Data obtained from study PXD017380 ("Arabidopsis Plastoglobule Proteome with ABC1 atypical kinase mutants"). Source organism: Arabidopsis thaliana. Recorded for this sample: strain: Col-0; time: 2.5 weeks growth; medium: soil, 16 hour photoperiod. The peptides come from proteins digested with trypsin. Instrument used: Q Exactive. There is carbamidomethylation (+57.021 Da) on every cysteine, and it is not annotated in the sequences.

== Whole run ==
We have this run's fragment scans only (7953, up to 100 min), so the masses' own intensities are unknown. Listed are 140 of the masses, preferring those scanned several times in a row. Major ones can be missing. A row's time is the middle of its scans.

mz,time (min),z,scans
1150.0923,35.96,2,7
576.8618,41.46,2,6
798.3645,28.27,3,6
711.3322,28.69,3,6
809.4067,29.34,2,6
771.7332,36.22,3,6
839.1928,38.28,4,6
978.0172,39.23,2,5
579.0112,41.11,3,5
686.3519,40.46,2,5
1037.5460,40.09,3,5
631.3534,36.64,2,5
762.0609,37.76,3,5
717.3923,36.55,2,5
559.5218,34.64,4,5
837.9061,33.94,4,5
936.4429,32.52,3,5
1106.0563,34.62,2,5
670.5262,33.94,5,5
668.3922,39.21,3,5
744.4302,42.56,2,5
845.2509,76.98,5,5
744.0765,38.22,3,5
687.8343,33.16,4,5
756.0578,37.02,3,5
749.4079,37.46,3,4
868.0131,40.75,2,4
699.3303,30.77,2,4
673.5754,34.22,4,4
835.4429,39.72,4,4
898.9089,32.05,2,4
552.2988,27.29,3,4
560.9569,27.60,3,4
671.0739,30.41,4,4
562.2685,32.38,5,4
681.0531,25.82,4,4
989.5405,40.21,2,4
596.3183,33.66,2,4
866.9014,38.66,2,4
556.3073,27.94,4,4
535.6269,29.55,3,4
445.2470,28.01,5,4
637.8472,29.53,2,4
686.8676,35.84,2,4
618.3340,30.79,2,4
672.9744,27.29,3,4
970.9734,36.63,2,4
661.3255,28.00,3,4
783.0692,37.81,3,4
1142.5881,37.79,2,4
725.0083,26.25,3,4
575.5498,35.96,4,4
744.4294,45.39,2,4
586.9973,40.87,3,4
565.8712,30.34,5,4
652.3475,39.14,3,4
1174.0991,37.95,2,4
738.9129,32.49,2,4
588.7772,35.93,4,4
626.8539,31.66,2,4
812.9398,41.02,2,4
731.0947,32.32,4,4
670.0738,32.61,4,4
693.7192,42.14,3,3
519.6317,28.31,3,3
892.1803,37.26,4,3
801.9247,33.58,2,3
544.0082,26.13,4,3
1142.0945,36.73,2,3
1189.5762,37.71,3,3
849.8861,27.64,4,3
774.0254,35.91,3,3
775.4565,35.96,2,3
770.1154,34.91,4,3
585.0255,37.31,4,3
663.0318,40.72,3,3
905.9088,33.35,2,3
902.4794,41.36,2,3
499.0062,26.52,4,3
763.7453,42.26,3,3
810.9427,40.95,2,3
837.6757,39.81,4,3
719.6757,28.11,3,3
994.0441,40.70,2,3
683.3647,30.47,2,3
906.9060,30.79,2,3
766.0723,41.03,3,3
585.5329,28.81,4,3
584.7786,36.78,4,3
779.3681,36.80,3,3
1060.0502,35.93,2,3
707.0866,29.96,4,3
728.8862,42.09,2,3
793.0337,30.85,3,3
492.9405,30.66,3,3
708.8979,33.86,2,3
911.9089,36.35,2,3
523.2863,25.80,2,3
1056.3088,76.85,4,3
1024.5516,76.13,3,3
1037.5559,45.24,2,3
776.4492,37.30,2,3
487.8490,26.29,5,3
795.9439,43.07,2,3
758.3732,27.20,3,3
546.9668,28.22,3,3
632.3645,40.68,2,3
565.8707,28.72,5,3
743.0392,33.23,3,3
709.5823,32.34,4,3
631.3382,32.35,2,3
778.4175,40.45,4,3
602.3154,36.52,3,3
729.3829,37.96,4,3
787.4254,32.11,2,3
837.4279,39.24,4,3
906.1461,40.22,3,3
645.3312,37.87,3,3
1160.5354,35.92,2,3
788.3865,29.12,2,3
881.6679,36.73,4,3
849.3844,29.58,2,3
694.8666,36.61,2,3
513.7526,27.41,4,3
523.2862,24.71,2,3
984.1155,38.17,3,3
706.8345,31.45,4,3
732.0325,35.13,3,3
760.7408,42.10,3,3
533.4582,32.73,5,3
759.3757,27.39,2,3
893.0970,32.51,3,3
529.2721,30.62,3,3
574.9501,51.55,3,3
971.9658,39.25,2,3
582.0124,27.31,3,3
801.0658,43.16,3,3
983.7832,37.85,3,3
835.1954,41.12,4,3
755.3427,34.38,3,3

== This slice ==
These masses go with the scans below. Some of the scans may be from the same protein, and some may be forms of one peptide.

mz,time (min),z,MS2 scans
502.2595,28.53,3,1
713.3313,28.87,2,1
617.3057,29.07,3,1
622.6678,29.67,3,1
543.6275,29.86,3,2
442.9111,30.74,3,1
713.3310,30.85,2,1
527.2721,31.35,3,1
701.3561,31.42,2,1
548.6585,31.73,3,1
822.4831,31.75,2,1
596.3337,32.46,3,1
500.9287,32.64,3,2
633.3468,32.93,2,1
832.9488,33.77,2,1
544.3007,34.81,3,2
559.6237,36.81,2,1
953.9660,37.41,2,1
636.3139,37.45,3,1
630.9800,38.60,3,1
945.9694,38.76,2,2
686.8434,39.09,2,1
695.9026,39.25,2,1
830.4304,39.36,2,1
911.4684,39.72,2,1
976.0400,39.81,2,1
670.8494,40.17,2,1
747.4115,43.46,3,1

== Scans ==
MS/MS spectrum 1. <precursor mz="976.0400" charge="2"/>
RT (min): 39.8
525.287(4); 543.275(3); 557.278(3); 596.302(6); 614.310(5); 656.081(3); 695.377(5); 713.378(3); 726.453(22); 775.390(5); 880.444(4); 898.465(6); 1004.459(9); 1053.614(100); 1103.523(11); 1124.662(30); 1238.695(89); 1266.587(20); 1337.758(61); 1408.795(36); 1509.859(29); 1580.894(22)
Call: GELAATAVNAPMVPLEVLR
Confidence in the match: 90%
Other possibilities: -
Protein: D-3-phosphoglycerate dehydrogenase 3, chloroplastic (PGDH3, Q9LT69)
Interpreted peaks:
1053.614: y9
1238.695: y11
1337.758: y12
1408.795: y13
1124.662: y10
1509.859: y14
726.453: y6
1580.894: y15
596.302: b7-H2O
898.465: b10
614.310: b7
695.377: b8-H2O
880.444: b10-H2O
543.275: b6
713.378: b8

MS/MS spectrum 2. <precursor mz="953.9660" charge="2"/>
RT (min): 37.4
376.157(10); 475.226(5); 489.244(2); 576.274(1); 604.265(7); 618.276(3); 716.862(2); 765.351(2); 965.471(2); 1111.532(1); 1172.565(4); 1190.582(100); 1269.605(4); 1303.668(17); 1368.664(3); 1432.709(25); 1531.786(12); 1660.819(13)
Call: M(ox)VEVEIPQSLFEEQGR
Confidence in the match: 99%
Other possibilities: -
Protein: Trigger factor-like protein TIG, Chloroplastic (TIG, Q8S9L5)
Interpreted peaks:
1190.582: y10
1432.709: y12
1303.668: y11
1660.819: y14
1531.786: y13
376.157: b3
604.265: b5
475.226: b4
1172.565: y10-H2O
618.276: y5
489.244: y4
765.351: y6
716.862: y12(2+)
965.471: y8
576.274: a5

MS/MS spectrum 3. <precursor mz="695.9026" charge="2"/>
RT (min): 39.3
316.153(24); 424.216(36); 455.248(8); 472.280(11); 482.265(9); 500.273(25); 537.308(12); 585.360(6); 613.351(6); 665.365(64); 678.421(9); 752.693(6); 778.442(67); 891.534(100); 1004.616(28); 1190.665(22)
Call: LSDAILLGAIGGYK
Confidence in the match: 99%
Other possibilities: -
Protein: 3-isopropylmalate dehydrogenase 1, chloroplastic (IMDH1, Q9FMT1)
Interpreted peaks:
891.534: y9
778.442: y8
665.365: y7
424.216: y4
1004.616: y10
500.273: b5
316.153: b3
1190.665: y12
537.308: y5
472.280: a5
482.265: b5-H2O
613.351: b6
585.360: a6

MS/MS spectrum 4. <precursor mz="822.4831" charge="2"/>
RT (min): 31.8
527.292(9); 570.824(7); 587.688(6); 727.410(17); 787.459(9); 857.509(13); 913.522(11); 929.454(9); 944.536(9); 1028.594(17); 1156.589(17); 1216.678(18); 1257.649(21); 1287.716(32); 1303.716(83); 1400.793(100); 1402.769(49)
Call: KIVSSTGALSLTEIPK
Confidence in the match: 99%
Other possibilities: -
Protein: Dihydrolipoyl dehydrogenase 2, mitochondrial (LPD2, Q9M5K2)
Interpreted peaks:
1400.793: b14
1303.716: y13
1402.769: y14
1287.716: b13
1216.678: y12
727.410: b8-NH3
1028.594: y10
857.509: b9
944.536: b10
787.459: y7
570.824: b12-H2O(2+)

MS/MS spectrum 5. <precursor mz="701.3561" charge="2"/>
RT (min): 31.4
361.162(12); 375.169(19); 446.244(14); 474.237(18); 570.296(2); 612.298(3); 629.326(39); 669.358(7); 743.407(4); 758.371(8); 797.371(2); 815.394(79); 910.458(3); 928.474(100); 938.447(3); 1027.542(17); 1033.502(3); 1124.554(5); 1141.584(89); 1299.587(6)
Call: IM(ox)NVLGEPIDER
Confidence in the match: 99%
Other possibilities: -
Protein: ATP synthase subunit beta-1, mitochondrial (At5g08670, P83483) (or a close relative)
Interpreted peaks:
928.474: y8
1141.584: y10
815.394: y7
629.326: y5
375.169: b3
474.237: b4
1027.542: y9
446.244: a4
758.371: y6
669.358: parent-CH4SO(2+)
1124.554: y10-NH3
612.298: y5-NH3
910.458: y8-H2O
797.371: y7-H2O
570.296: b5-NH3

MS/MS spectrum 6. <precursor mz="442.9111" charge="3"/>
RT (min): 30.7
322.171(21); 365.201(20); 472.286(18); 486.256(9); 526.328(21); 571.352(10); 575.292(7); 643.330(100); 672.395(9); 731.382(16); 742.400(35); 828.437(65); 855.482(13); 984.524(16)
Call: VSGVEIVPHFSR
Confidence in the match: 90%
Other possibilities: -
Protein: NEDD8-activating enzyme E1 catalytic subunit (ECR1, O65041)
Interpreted peaks:
643.330: y5
742.400: y6
322.171: y5(2+)
984.524: y8
855.482: y7

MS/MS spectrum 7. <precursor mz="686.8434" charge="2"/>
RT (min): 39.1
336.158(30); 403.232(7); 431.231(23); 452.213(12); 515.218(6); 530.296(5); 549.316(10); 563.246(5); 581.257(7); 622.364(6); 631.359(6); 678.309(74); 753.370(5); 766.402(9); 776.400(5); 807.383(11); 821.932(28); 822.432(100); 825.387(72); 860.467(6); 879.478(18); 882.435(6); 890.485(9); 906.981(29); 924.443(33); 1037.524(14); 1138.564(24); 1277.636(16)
Call: SFTLVFPESW(diox)K
Confidence in the match: 90%
Other possibilities: -
Protein: Trigger factor-like protein TIG, Chloroplastic (TIG, Q8S9L5)
Interpreted peaks:
678.309: y5
825.387: y6
924.443: y7
336.158: b3
1138.564: y9
431.231: b4-H2O
1037.524: y8
452.213: y3
807.383: y6-H2O
581.257: y4
563.246: y4-H2O
530.296: b5-H2O

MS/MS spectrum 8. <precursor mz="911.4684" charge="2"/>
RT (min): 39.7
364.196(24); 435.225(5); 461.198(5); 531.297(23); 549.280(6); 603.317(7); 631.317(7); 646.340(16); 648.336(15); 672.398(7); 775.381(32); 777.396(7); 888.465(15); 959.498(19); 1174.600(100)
Call: SYLANVSQAIEDGVDIK
Confidence in the match: 90%
Other possibilities: -
Protein: Beta-glucosidase 42 (BGLU42, Q9FIW4)
Interpreted peaks:
1174.600: y11
775.381: y7
959.498: y9
646.340: y6
888.465: y8
648.336: b6
631.317: b6-NH3
435.225: b4

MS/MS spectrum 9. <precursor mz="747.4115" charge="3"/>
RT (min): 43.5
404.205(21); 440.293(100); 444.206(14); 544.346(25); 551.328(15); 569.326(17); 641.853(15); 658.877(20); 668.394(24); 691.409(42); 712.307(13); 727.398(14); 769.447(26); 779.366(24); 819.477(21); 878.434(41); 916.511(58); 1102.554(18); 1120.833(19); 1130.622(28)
Call: ALDSGIVAQAALDVFTVEPPVK
Confidence in the match: 90%
Other possibilities: -
Protein: D-3-phosphoglycerate dehydrogenase 3, chloroplastic (PGDH3, Q9LT69)
Interpreted peaks:
440.293: y4
916.511: y8
1130.622: y10
769.447: y7
668.394: y6
569.326: y5
551.328: y5-H2O
727.398: b8
444.206: b5

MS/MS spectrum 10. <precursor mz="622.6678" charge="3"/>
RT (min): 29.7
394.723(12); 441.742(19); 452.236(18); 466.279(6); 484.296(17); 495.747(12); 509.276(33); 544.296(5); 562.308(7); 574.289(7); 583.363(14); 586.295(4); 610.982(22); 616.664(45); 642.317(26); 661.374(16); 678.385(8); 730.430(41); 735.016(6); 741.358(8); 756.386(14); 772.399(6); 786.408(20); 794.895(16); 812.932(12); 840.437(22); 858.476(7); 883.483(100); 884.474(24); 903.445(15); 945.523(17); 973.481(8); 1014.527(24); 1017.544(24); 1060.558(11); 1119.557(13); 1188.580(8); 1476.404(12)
Call: QLLHSVQDSQFVHSIK
Confidence in the match: 99%
Other possibilities: -
Protein: Beta-glucosidase 26, peroxisomal (BGLU26, O64883)
Interpreted peaks:
616.664: parent-H2O(3+)
730.430: y6
642.317: b11(2+)
452.236: b8-H2O(2+)
484.296: y4
945.523: y8
661.374: b6-NH3
794.895: b14-H2O(2+)
583.363: y5
756.386: y13(2+)
1119.557: b10-NH3
495.747: b9-H2O(2+)
394.723: b7-H2O(2+)
812.932: y14(2+)
1060.558: y9
1188.580: y10
678.385: b6
562.308: b5-NH3
858.476: y7
466.279: y4-H2O
586.295: y10-NH3(2+)

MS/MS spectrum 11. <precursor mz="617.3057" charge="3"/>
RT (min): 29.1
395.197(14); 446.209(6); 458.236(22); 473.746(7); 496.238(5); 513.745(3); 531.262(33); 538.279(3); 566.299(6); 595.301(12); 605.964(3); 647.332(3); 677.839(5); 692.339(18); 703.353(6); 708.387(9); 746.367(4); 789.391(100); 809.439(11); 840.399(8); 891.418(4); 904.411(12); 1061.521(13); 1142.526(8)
Call: GLGMHVITHDPYAPADR
Confidence in the match: 99%
Other possibilities: -
Protein: D-3-phosphoglycerate dehydrogenase 3, chloroplastic (PGDH3, Q9LT69)
Interpreted peaks:
789.391: y7
531.262: b10(2+)
458.236: y4
692.339: y6
395.197: y7(2+)
1061.521: b10
904.411: y8
595.301: b6
809.439: b8
708.387: b7
1142.526: y10
840.399: y15(2+)
473.746: b9(2+)
677.839: y12(2+)
496.238: b5
746.367: y13(2+)

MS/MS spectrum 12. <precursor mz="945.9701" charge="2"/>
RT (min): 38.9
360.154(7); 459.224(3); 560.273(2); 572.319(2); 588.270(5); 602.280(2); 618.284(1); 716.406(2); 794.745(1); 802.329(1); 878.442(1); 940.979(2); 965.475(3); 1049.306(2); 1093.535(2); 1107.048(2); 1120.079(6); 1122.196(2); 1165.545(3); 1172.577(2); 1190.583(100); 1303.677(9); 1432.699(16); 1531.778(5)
Relative to scan 2, this peptide measures about 15.99 Da lighter. Recurring here: scan 2's y5, y8, y10, y11, y12 and y13. Moved by the same mass: scan 2's b4 to 459.224, b5 to 588.270.
Call: MVEVEIPQSLFEEQGR
Confidence in the match: 99%
Other possibilities: -
Protein: Trigger factor-like protein TIG, Chloroplastic (TIG, Q8S9L5)
Interpreted peaks:
1190.583: y10
1432.699: y12
1303.677: y11
360.154: b3
588.270: b5
1531.778: y13
965.475: y8
459.224: b4
1172.577: y10-H2O
1093.535: y9
560.273: a5
878.442: y7
618.284: y5

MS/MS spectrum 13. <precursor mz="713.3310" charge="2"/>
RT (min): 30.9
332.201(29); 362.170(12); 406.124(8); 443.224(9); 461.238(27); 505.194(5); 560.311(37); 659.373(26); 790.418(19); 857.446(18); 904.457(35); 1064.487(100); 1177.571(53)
Call: M(ox)TLCNMVVEAGGK
Confidence in the match: 99%
Other possibilities: -
Protein: 3-isopropylmalate dehydratase large subunit, chloroplastic (IIL1, Q94AR8)
Interpreted peaks:
1064.487: y10
1177.571: y11
560.311: y6
904.457: y9
461.238: y5
659.373: y7
790.418: y8
362.170: b3
443.224: y5-H2O
406.124: int. CNM
505.194: int. CNMV

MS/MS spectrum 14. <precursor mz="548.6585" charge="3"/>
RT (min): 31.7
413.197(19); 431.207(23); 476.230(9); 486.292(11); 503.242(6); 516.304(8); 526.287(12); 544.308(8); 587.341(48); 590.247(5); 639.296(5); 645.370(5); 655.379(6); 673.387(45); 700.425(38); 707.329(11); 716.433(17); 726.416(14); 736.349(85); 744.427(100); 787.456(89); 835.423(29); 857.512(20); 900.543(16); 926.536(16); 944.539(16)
The same neutral mass as scan 4, in a different charge state and at about the same time. Recurring here: scan 4's b9, b10 and y7.
Call: KIVSSTGALSLTEIPK
Confidence in the match: 90%
Other possibilities: -
Protein: Dihydrolipoyl dehydrogenase 2, mitochondrial (LPD2, Q9M5K2)
Interpreted peaks:
744.427: b8
787.456: y7
587.341: y5
673.387: b7
700.425: y6
857.512: b9
716.433: a8
900.543: y8
944.539: b10
926.536: b10-H2O
726.416: b8-H2O
486.292: y4
655.379: b7-H2O

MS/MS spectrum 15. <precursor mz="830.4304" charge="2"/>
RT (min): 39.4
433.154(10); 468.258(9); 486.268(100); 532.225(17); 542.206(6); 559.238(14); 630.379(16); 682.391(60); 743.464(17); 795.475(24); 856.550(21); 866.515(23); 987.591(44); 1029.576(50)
Call: VWMDVYALPVPGAGGK
Confidence in the match: 90%
Other possibilities: -
Protein: 3-isopropylmalate dehydratase large subunit, chloroplastic (IIL1, Q94AR8)
Interpreted peaks:
486.268: y6
682.391: y8
1029.576: y11
795.475: y9
866.515: y10
532.225: b4
433.154: int. WMD

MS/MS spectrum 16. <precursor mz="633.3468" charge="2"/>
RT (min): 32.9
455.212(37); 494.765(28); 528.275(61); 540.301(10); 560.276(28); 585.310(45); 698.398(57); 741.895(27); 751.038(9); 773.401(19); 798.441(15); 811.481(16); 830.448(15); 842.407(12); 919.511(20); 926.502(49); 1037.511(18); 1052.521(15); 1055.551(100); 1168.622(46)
Call: PLEDILAQNPR
Confidence in the match: 99%
Other possibilities: -
Protein: Methionine--tRNA ligase, chloroplastic/mitochondrial (OVA1, Q9M2T9)
Interpreted peaks:
1055.551: y9
528.275: y9(2+)
698.398: y6
926.502: y8
1168.622: y10
585.310: y5
455.212: b4
811.481: y7

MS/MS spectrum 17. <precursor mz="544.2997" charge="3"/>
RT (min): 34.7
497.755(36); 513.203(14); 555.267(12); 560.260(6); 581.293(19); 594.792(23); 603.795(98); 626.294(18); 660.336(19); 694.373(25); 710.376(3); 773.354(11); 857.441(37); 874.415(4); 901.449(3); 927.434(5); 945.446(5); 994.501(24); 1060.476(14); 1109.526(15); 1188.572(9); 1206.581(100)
Call: IVVIPDHYIFTADK
Confidence in the match: 99%
Other possibilities: -
Protein: 3-isopropylmalate dehydratase large subunit, chloroplastic (IIL1, Q94AR8)
Interpreted peaks:
1206.581: y10
603.795: y10(2+)
857.441: y7
497.755: y8(2+)
694.373: y6
994.501: y8
594.792: y10-H2O(2+)
660.336: y11(2+)
581.293: y5
626.294: int. PDHYI
1109.526: y9
555.267: y9(2+)
1188.572: y10-H2O

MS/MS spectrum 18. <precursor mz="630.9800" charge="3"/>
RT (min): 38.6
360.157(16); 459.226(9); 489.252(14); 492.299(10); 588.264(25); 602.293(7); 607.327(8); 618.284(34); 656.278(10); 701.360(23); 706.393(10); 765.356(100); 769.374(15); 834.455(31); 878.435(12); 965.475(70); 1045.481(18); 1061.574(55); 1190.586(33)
The same neutral mass as scan 12, at another charge and at about the same time. The peaks in common include scan 12's b3, b4, b5, y5, y7, y8 and y10.
Call: MVEVEIPQSLFEEQGR
Confidence in the match: 99%
Other possibilities: -
Protein: Trigger factor-like protein TIG, Chloroplastic (TIG, Q8S9L5)
Interpreted peaks:
765.356: y6
965.475: y8
618.284: y5
1190.586: y10
588.264: b5
701.360: b6
360.157: b3
878.435: y7
459.226: b4

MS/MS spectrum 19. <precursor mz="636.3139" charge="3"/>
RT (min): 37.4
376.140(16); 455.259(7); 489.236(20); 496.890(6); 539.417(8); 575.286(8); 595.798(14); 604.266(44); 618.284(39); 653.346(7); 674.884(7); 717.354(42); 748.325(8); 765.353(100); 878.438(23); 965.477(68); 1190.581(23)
Same neutral mass as scan 2, in a different charge state and at about the same time. Recurring here: that scan's b5, y5, y6, y8 and y10.
Call: M(ox)VEVEIPQSLFEEQGR
Confidence in the match: 90%
Other possibilities: -
Protein: Trigger factor-like protein TIG, Chloroplastic (TIG, Q8S9L5)
Interpreted peaks:
765.353: y6
965.477: y8
604.266: b5
717.354: b6
618.284: y5
1190.581: y10
878.438: y7
595.798: y10(2+)
748.325: y6-NH3
653.346: b6-CH4SO

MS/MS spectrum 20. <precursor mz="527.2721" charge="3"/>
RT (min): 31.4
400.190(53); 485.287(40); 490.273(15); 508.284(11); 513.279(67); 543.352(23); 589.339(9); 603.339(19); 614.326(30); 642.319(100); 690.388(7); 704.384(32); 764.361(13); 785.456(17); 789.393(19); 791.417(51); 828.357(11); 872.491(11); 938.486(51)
Call: RENLEFSTDELVK
Confidence in the match: 99%
Other possibilities: -
Protein: Trigger factor-like protein TIG, Chloroplastic (TIG, Q8S9L5)
Interpreted peaks:
642.319: b5
513.279: b4
400.190: b3
791.417: y7
938.486: y8
485.287: a4
704.384: y6
614.326: a5
789.393: b6
603.339: y5

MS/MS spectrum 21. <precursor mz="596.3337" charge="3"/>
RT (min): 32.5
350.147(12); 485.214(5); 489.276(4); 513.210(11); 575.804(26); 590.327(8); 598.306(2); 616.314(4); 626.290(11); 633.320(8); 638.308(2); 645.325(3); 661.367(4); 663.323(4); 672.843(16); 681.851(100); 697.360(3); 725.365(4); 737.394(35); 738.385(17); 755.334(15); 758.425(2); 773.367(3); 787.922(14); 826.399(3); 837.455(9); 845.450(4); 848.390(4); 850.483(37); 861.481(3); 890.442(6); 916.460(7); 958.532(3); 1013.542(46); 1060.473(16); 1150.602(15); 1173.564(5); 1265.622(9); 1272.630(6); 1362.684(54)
Against scan 17, the neutral mass is about 156.10 Da heavier. Shifted by that mass, divided by the ion's charge: that scan's y5 to 737.394 (y6 here), y6 to 850.483 (y7 here), y7 to 1013.542 (y8 here), y8 to 1150.602 (y9 here), y8(2+) to 575.804 (y9(2+) here).
Call: IVVIPDHYIFTADKR
Confidence in the match: 99%
Other possibilities: -
Protein: 3-isopropylmalate dehydratase large subunit, chloroplastic (IIL1, Q94AR8)
Interpreted peaks:
681.851: y11(2+)
1362.684: y11
1013.542: y8
850.483: y7
737.394: y6
575.804: y9(2+)
738.385: y12(2+)
672.843: y11-H2O(2+)
1150.602: y9
787.922: y13(2+)
350.147: int. PDH
513.210: int. PDHY
626.290: int. PDHYI
1265.622: y10
837.455: y14(2+)
590.327: y5
633.320: y10(2+)
489.276: y4
773.367: int. PDHYIF

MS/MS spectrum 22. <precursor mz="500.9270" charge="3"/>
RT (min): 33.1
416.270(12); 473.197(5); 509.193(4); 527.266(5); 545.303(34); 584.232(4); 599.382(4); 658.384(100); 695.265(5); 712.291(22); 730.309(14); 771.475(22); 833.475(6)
Call: EQATDNAILEQIR
Confidence in the match: 90%
Other possibilities: -
Protein: Trigger factor-like protein TIG, Chloroplastic (TIG, Q8S9L5)
Interpreted peaks:
658.384: y5
545.303: y4
771.475: y6
712.291: b7-H2O
730.309: b7

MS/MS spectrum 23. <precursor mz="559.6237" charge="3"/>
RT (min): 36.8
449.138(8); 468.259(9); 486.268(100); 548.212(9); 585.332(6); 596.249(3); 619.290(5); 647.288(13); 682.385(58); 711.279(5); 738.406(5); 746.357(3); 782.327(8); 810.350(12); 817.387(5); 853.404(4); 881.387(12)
Call: VWM(ox)DVYALPVPGAGGK at M+1
Confidence in the match: 65%
Other possibilities: VW(ox)MDVYALPVPGAGGK at M+1 (prob. 25%)
The peaks do not settle the modification site.
Protein: 3-isopropylmalate dehydratase large subunit, chloroplastic (IIL1, Q94AR8)
Interpreted peaks, assuming the first:
486.268: y6
682.385: y8
647.288: b5
881.387: b7
810.350: b6
548.212: b4
585.332: y7
619.290: a5
817.387: b7-CH4SO
746.357: b6-CH4SO

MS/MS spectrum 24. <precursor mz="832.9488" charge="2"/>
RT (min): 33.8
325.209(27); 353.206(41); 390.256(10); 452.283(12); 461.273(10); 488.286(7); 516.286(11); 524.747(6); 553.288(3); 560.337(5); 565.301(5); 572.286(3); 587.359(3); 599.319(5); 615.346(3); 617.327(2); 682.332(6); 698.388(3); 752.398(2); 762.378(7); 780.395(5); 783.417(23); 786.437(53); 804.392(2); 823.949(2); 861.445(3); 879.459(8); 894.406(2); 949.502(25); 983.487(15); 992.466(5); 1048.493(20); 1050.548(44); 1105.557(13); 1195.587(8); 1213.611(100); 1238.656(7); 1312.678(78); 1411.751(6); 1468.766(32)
Call: VPGVVYTYPEVASVGK
Confidence in the match: 99%
Other possibilities: -
Protein: Dihydrolipoyl dehydrogenase 2, mitochondrial (LPD2, Q9M5K2)
Interpreted peaks:
1213.611: y11
1312.678: y12
786.437: y8
1050.548: y10
1468.766: y14
949.502: y9
783.417: y15(2+)
1105.557: b10
452.283: b5
516.286: int. PGVVY
461.273: y5
1195.587: y11-H2O
879.459: b8
1411.751: y13
560.337: y6
698.388: b7-H2O
615.346: b6
587.359: a6
861.445: b8-H2O
617.327: int. PGVVYT
823.949: parent-H2O(2+)

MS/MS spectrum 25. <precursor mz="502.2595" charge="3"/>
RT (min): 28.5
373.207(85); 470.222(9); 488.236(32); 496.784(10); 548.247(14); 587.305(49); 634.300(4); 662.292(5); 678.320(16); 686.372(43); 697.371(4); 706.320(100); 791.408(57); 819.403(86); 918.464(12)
Call: FREDTGLVVDPEK
Confidence in the match: 99%
Other possibilities: -
Protein: DIS3-like exonuclease 2 (AT9943_LOCUS5762, A0A7G2E6X0)
Interpreted peaks:
706.320: b6
819.403: b7
373.207: y3
791.408: a7
587.305: y5
686.372: y6
488.236: y4
678.320: a6
548.247: b4
918.464: b8
470.222: y4-H2O

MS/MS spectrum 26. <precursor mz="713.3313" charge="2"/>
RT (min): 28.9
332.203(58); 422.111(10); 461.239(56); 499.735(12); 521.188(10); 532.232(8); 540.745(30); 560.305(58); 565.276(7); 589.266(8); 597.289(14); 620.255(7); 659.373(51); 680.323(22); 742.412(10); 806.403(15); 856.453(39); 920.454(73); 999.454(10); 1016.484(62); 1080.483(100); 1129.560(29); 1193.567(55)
The same precursor as scan 13, but 2 min earlier. A modification may sit on another residue here, which would move the fragments between the two sites. The peaks in common include scan 13's y5, y6 and y7.
Call: MTLCNM(ox)VVEAGGK
Confidence in the match: 99%
Other possibilities: -
Protein: 3-isopropylmalate dehydratase large subunit, chloroplastic (IIL1, Q94AR8)
Interpreted peaks:
1080.483: y10
920.454: y9
1016.484: y10-CH4SO
560.305: y6
461.239: y5
1193.567: y11
659.373: y7
856.453: y9-CH4SO
540.745: y10(2+)
806.403: y8
597.289: y11(2+)
742.412: y8-CH4SO
521.188: int. CNM(ox)V
532.232: y10-NH3(2+)
620.255: b5

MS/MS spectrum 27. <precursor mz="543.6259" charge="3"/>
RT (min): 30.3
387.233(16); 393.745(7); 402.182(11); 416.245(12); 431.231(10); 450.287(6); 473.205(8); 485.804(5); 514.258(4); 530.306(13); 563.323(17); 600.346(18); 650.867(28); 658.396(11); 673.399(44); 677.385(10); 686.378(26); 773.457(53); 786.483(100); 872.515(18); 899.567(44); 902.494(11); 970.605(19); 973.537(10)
Against scan 22, this peptide measures about 128.10 Da heavier. Moved by the same mass: that scan's y4 to 673.399 (y5 here), y5 to 786.483 (y6 here), y6 to 899.567 (y7 here).
Call: EQATDNAILEQIRK
Confidence in the match: 99%
Other possibilities: -
Protein: Trigger factor-like protein TIG, Chloroplastic (TIG, Q8S9L5)
Interpreted peaks:
786.483: y6
899.567: y7
673.399: y5
650.867: y11(2+)
686.378: y12(2+)
970.605: y8
600.346: y10(2+)
393.745: y6(2+)
450.287: y7(2+)
485.804: y8(2+)

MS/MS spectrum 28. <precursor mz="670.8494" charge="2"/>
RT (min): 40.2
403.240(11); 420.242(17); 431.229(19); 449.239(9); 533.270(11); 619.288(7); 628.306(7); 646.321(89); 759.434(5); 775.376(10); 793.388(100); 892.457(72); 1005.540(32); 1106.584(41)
Against scan 7, this peptide measures about 31.99 Da lighter. Shifted by that mass: that scan's y5 to 646.321, y6 to 793.388, y7 to 892.457, y8 to 1005.540, y9 to 1106.584.
Call: SFTLVFPESWK
Confidence in the match: 99%
Other possibilities: -
Protein: Trigger factor-like protein TIG, Chloroplastic (TIG, Q8S9L5)
Interpreted peaks:
793.388: y6
646.321: y5
892.457: y7
1106.584: y9
1005.540: y8
431.229: b4-H2O
775.376: y6-H2O
449.239: b4
628.306: y5-H2O

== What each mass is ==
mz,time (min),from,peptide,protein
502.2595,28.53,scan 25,FREDTGLVVDPEK,DIS3-like exonuclease 2 (A0A7G2E6X0)
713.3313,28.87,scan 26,MTLCNM(ox)VVEAGGK,IIL1
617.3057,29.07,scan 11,GLGMHVITHDPYAPADR,PGDH3
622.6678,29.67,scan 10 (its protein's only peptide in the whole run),QLLHSVQDSQFVHSIK,BGLU26 (rests on one peptide)
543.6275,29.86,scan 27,EQATDNAILEQIRK,TIG
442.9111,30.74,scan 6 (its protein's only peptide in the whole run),VSGVEIVPHFSR,ECR1 (rests on one peptide)
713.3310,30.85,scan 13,M(ox)TLCNMVVEAGGK,IIL1
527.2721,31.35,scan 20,RENLEFSTDELVK,TIG
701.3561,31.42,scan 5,IM(ox)NVLGEPIDER,At5g08670 (or a close relative)
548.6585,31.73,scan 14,KIVSSTGALSLTEIPK,LPD2
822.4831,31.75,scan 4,KIVSSTGALSLTEIPK,LPD2
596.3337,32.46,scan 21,IVVIPDHYIFTADKR,IIL1
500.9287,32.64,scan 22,EQATDNAILEQIR,TIG
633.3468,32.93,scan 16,PLEDILAQNPR,OVA1
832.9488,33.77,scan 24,VPGVVYTYPEVASVGK,LPD2
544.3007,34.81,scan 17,IVVIPDHYIFTADK,IIL1
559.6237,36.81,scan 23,VWM(ox)DVYALPVPGAGGK at M+1 (site uncertain),IIL1
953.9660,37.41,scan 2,M(ox)VEVEIPQSLFEEQGR,TIG
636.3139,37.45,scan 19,M(ox)VEVEIPQSLFEEQGR,TIG
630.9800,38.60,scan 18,MVEVEIPQSLFEEQGR,TIG
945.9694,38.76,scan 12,MVEVEIPQSLFEEQGR,TIG
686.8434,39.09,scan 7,SFTLVFPESW(diox)K,TIG
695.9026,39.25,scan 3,LSDAILLGAIGGYK,IMDH1
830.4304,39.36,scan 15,VWMDVYALPVPGAGGK,IIL1
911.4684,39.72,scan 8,SYLANVSQAIEDGVDIK,BGLU42
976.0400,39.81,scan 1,GELAATAVNAPMVPLEVLR,PGDH3
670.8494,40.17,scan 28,SFTLVFPESWK,TIG
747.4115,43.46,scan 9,ALDSGIVAQAALDVFTVEPPVK,PGDH3

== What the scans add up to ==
- Scans 1, 9 and 11: 3 peptides of D-3-phosphoglycerate dehydrogenase 3, chloroplastic (PGDH3, Q9LT69). These scans cover residues 206-222, 288-309 and 350-368 of its 588 residues.
- Scans 2, 7, 12, 18, 19, 20, 22, 27 and 28: 5 peptides of Trigger factor-like protein TIG, Chloroplastic (TIG, Q8S9L5). These scans cover residues 329-339, 400-429 and 486-498 of its 547 residues.
- Scans 4, 14 and 24: 2 peptides of Dihydrolipoyl dehydrogenase 2, mitochondrial (LPD2, Q9M5K2). These scans cover residues 200-215 and 388-403 of its 507 residues.
- Scans 13, 15, 17, 21, 23 and 26: 4 peptides of 3-isopropylmalate dehydratase large subunit, chloroplastic (IIL1, Q94AR8). These scans cover residues 126-140, 288-300 and 411-426 of its 509 residues.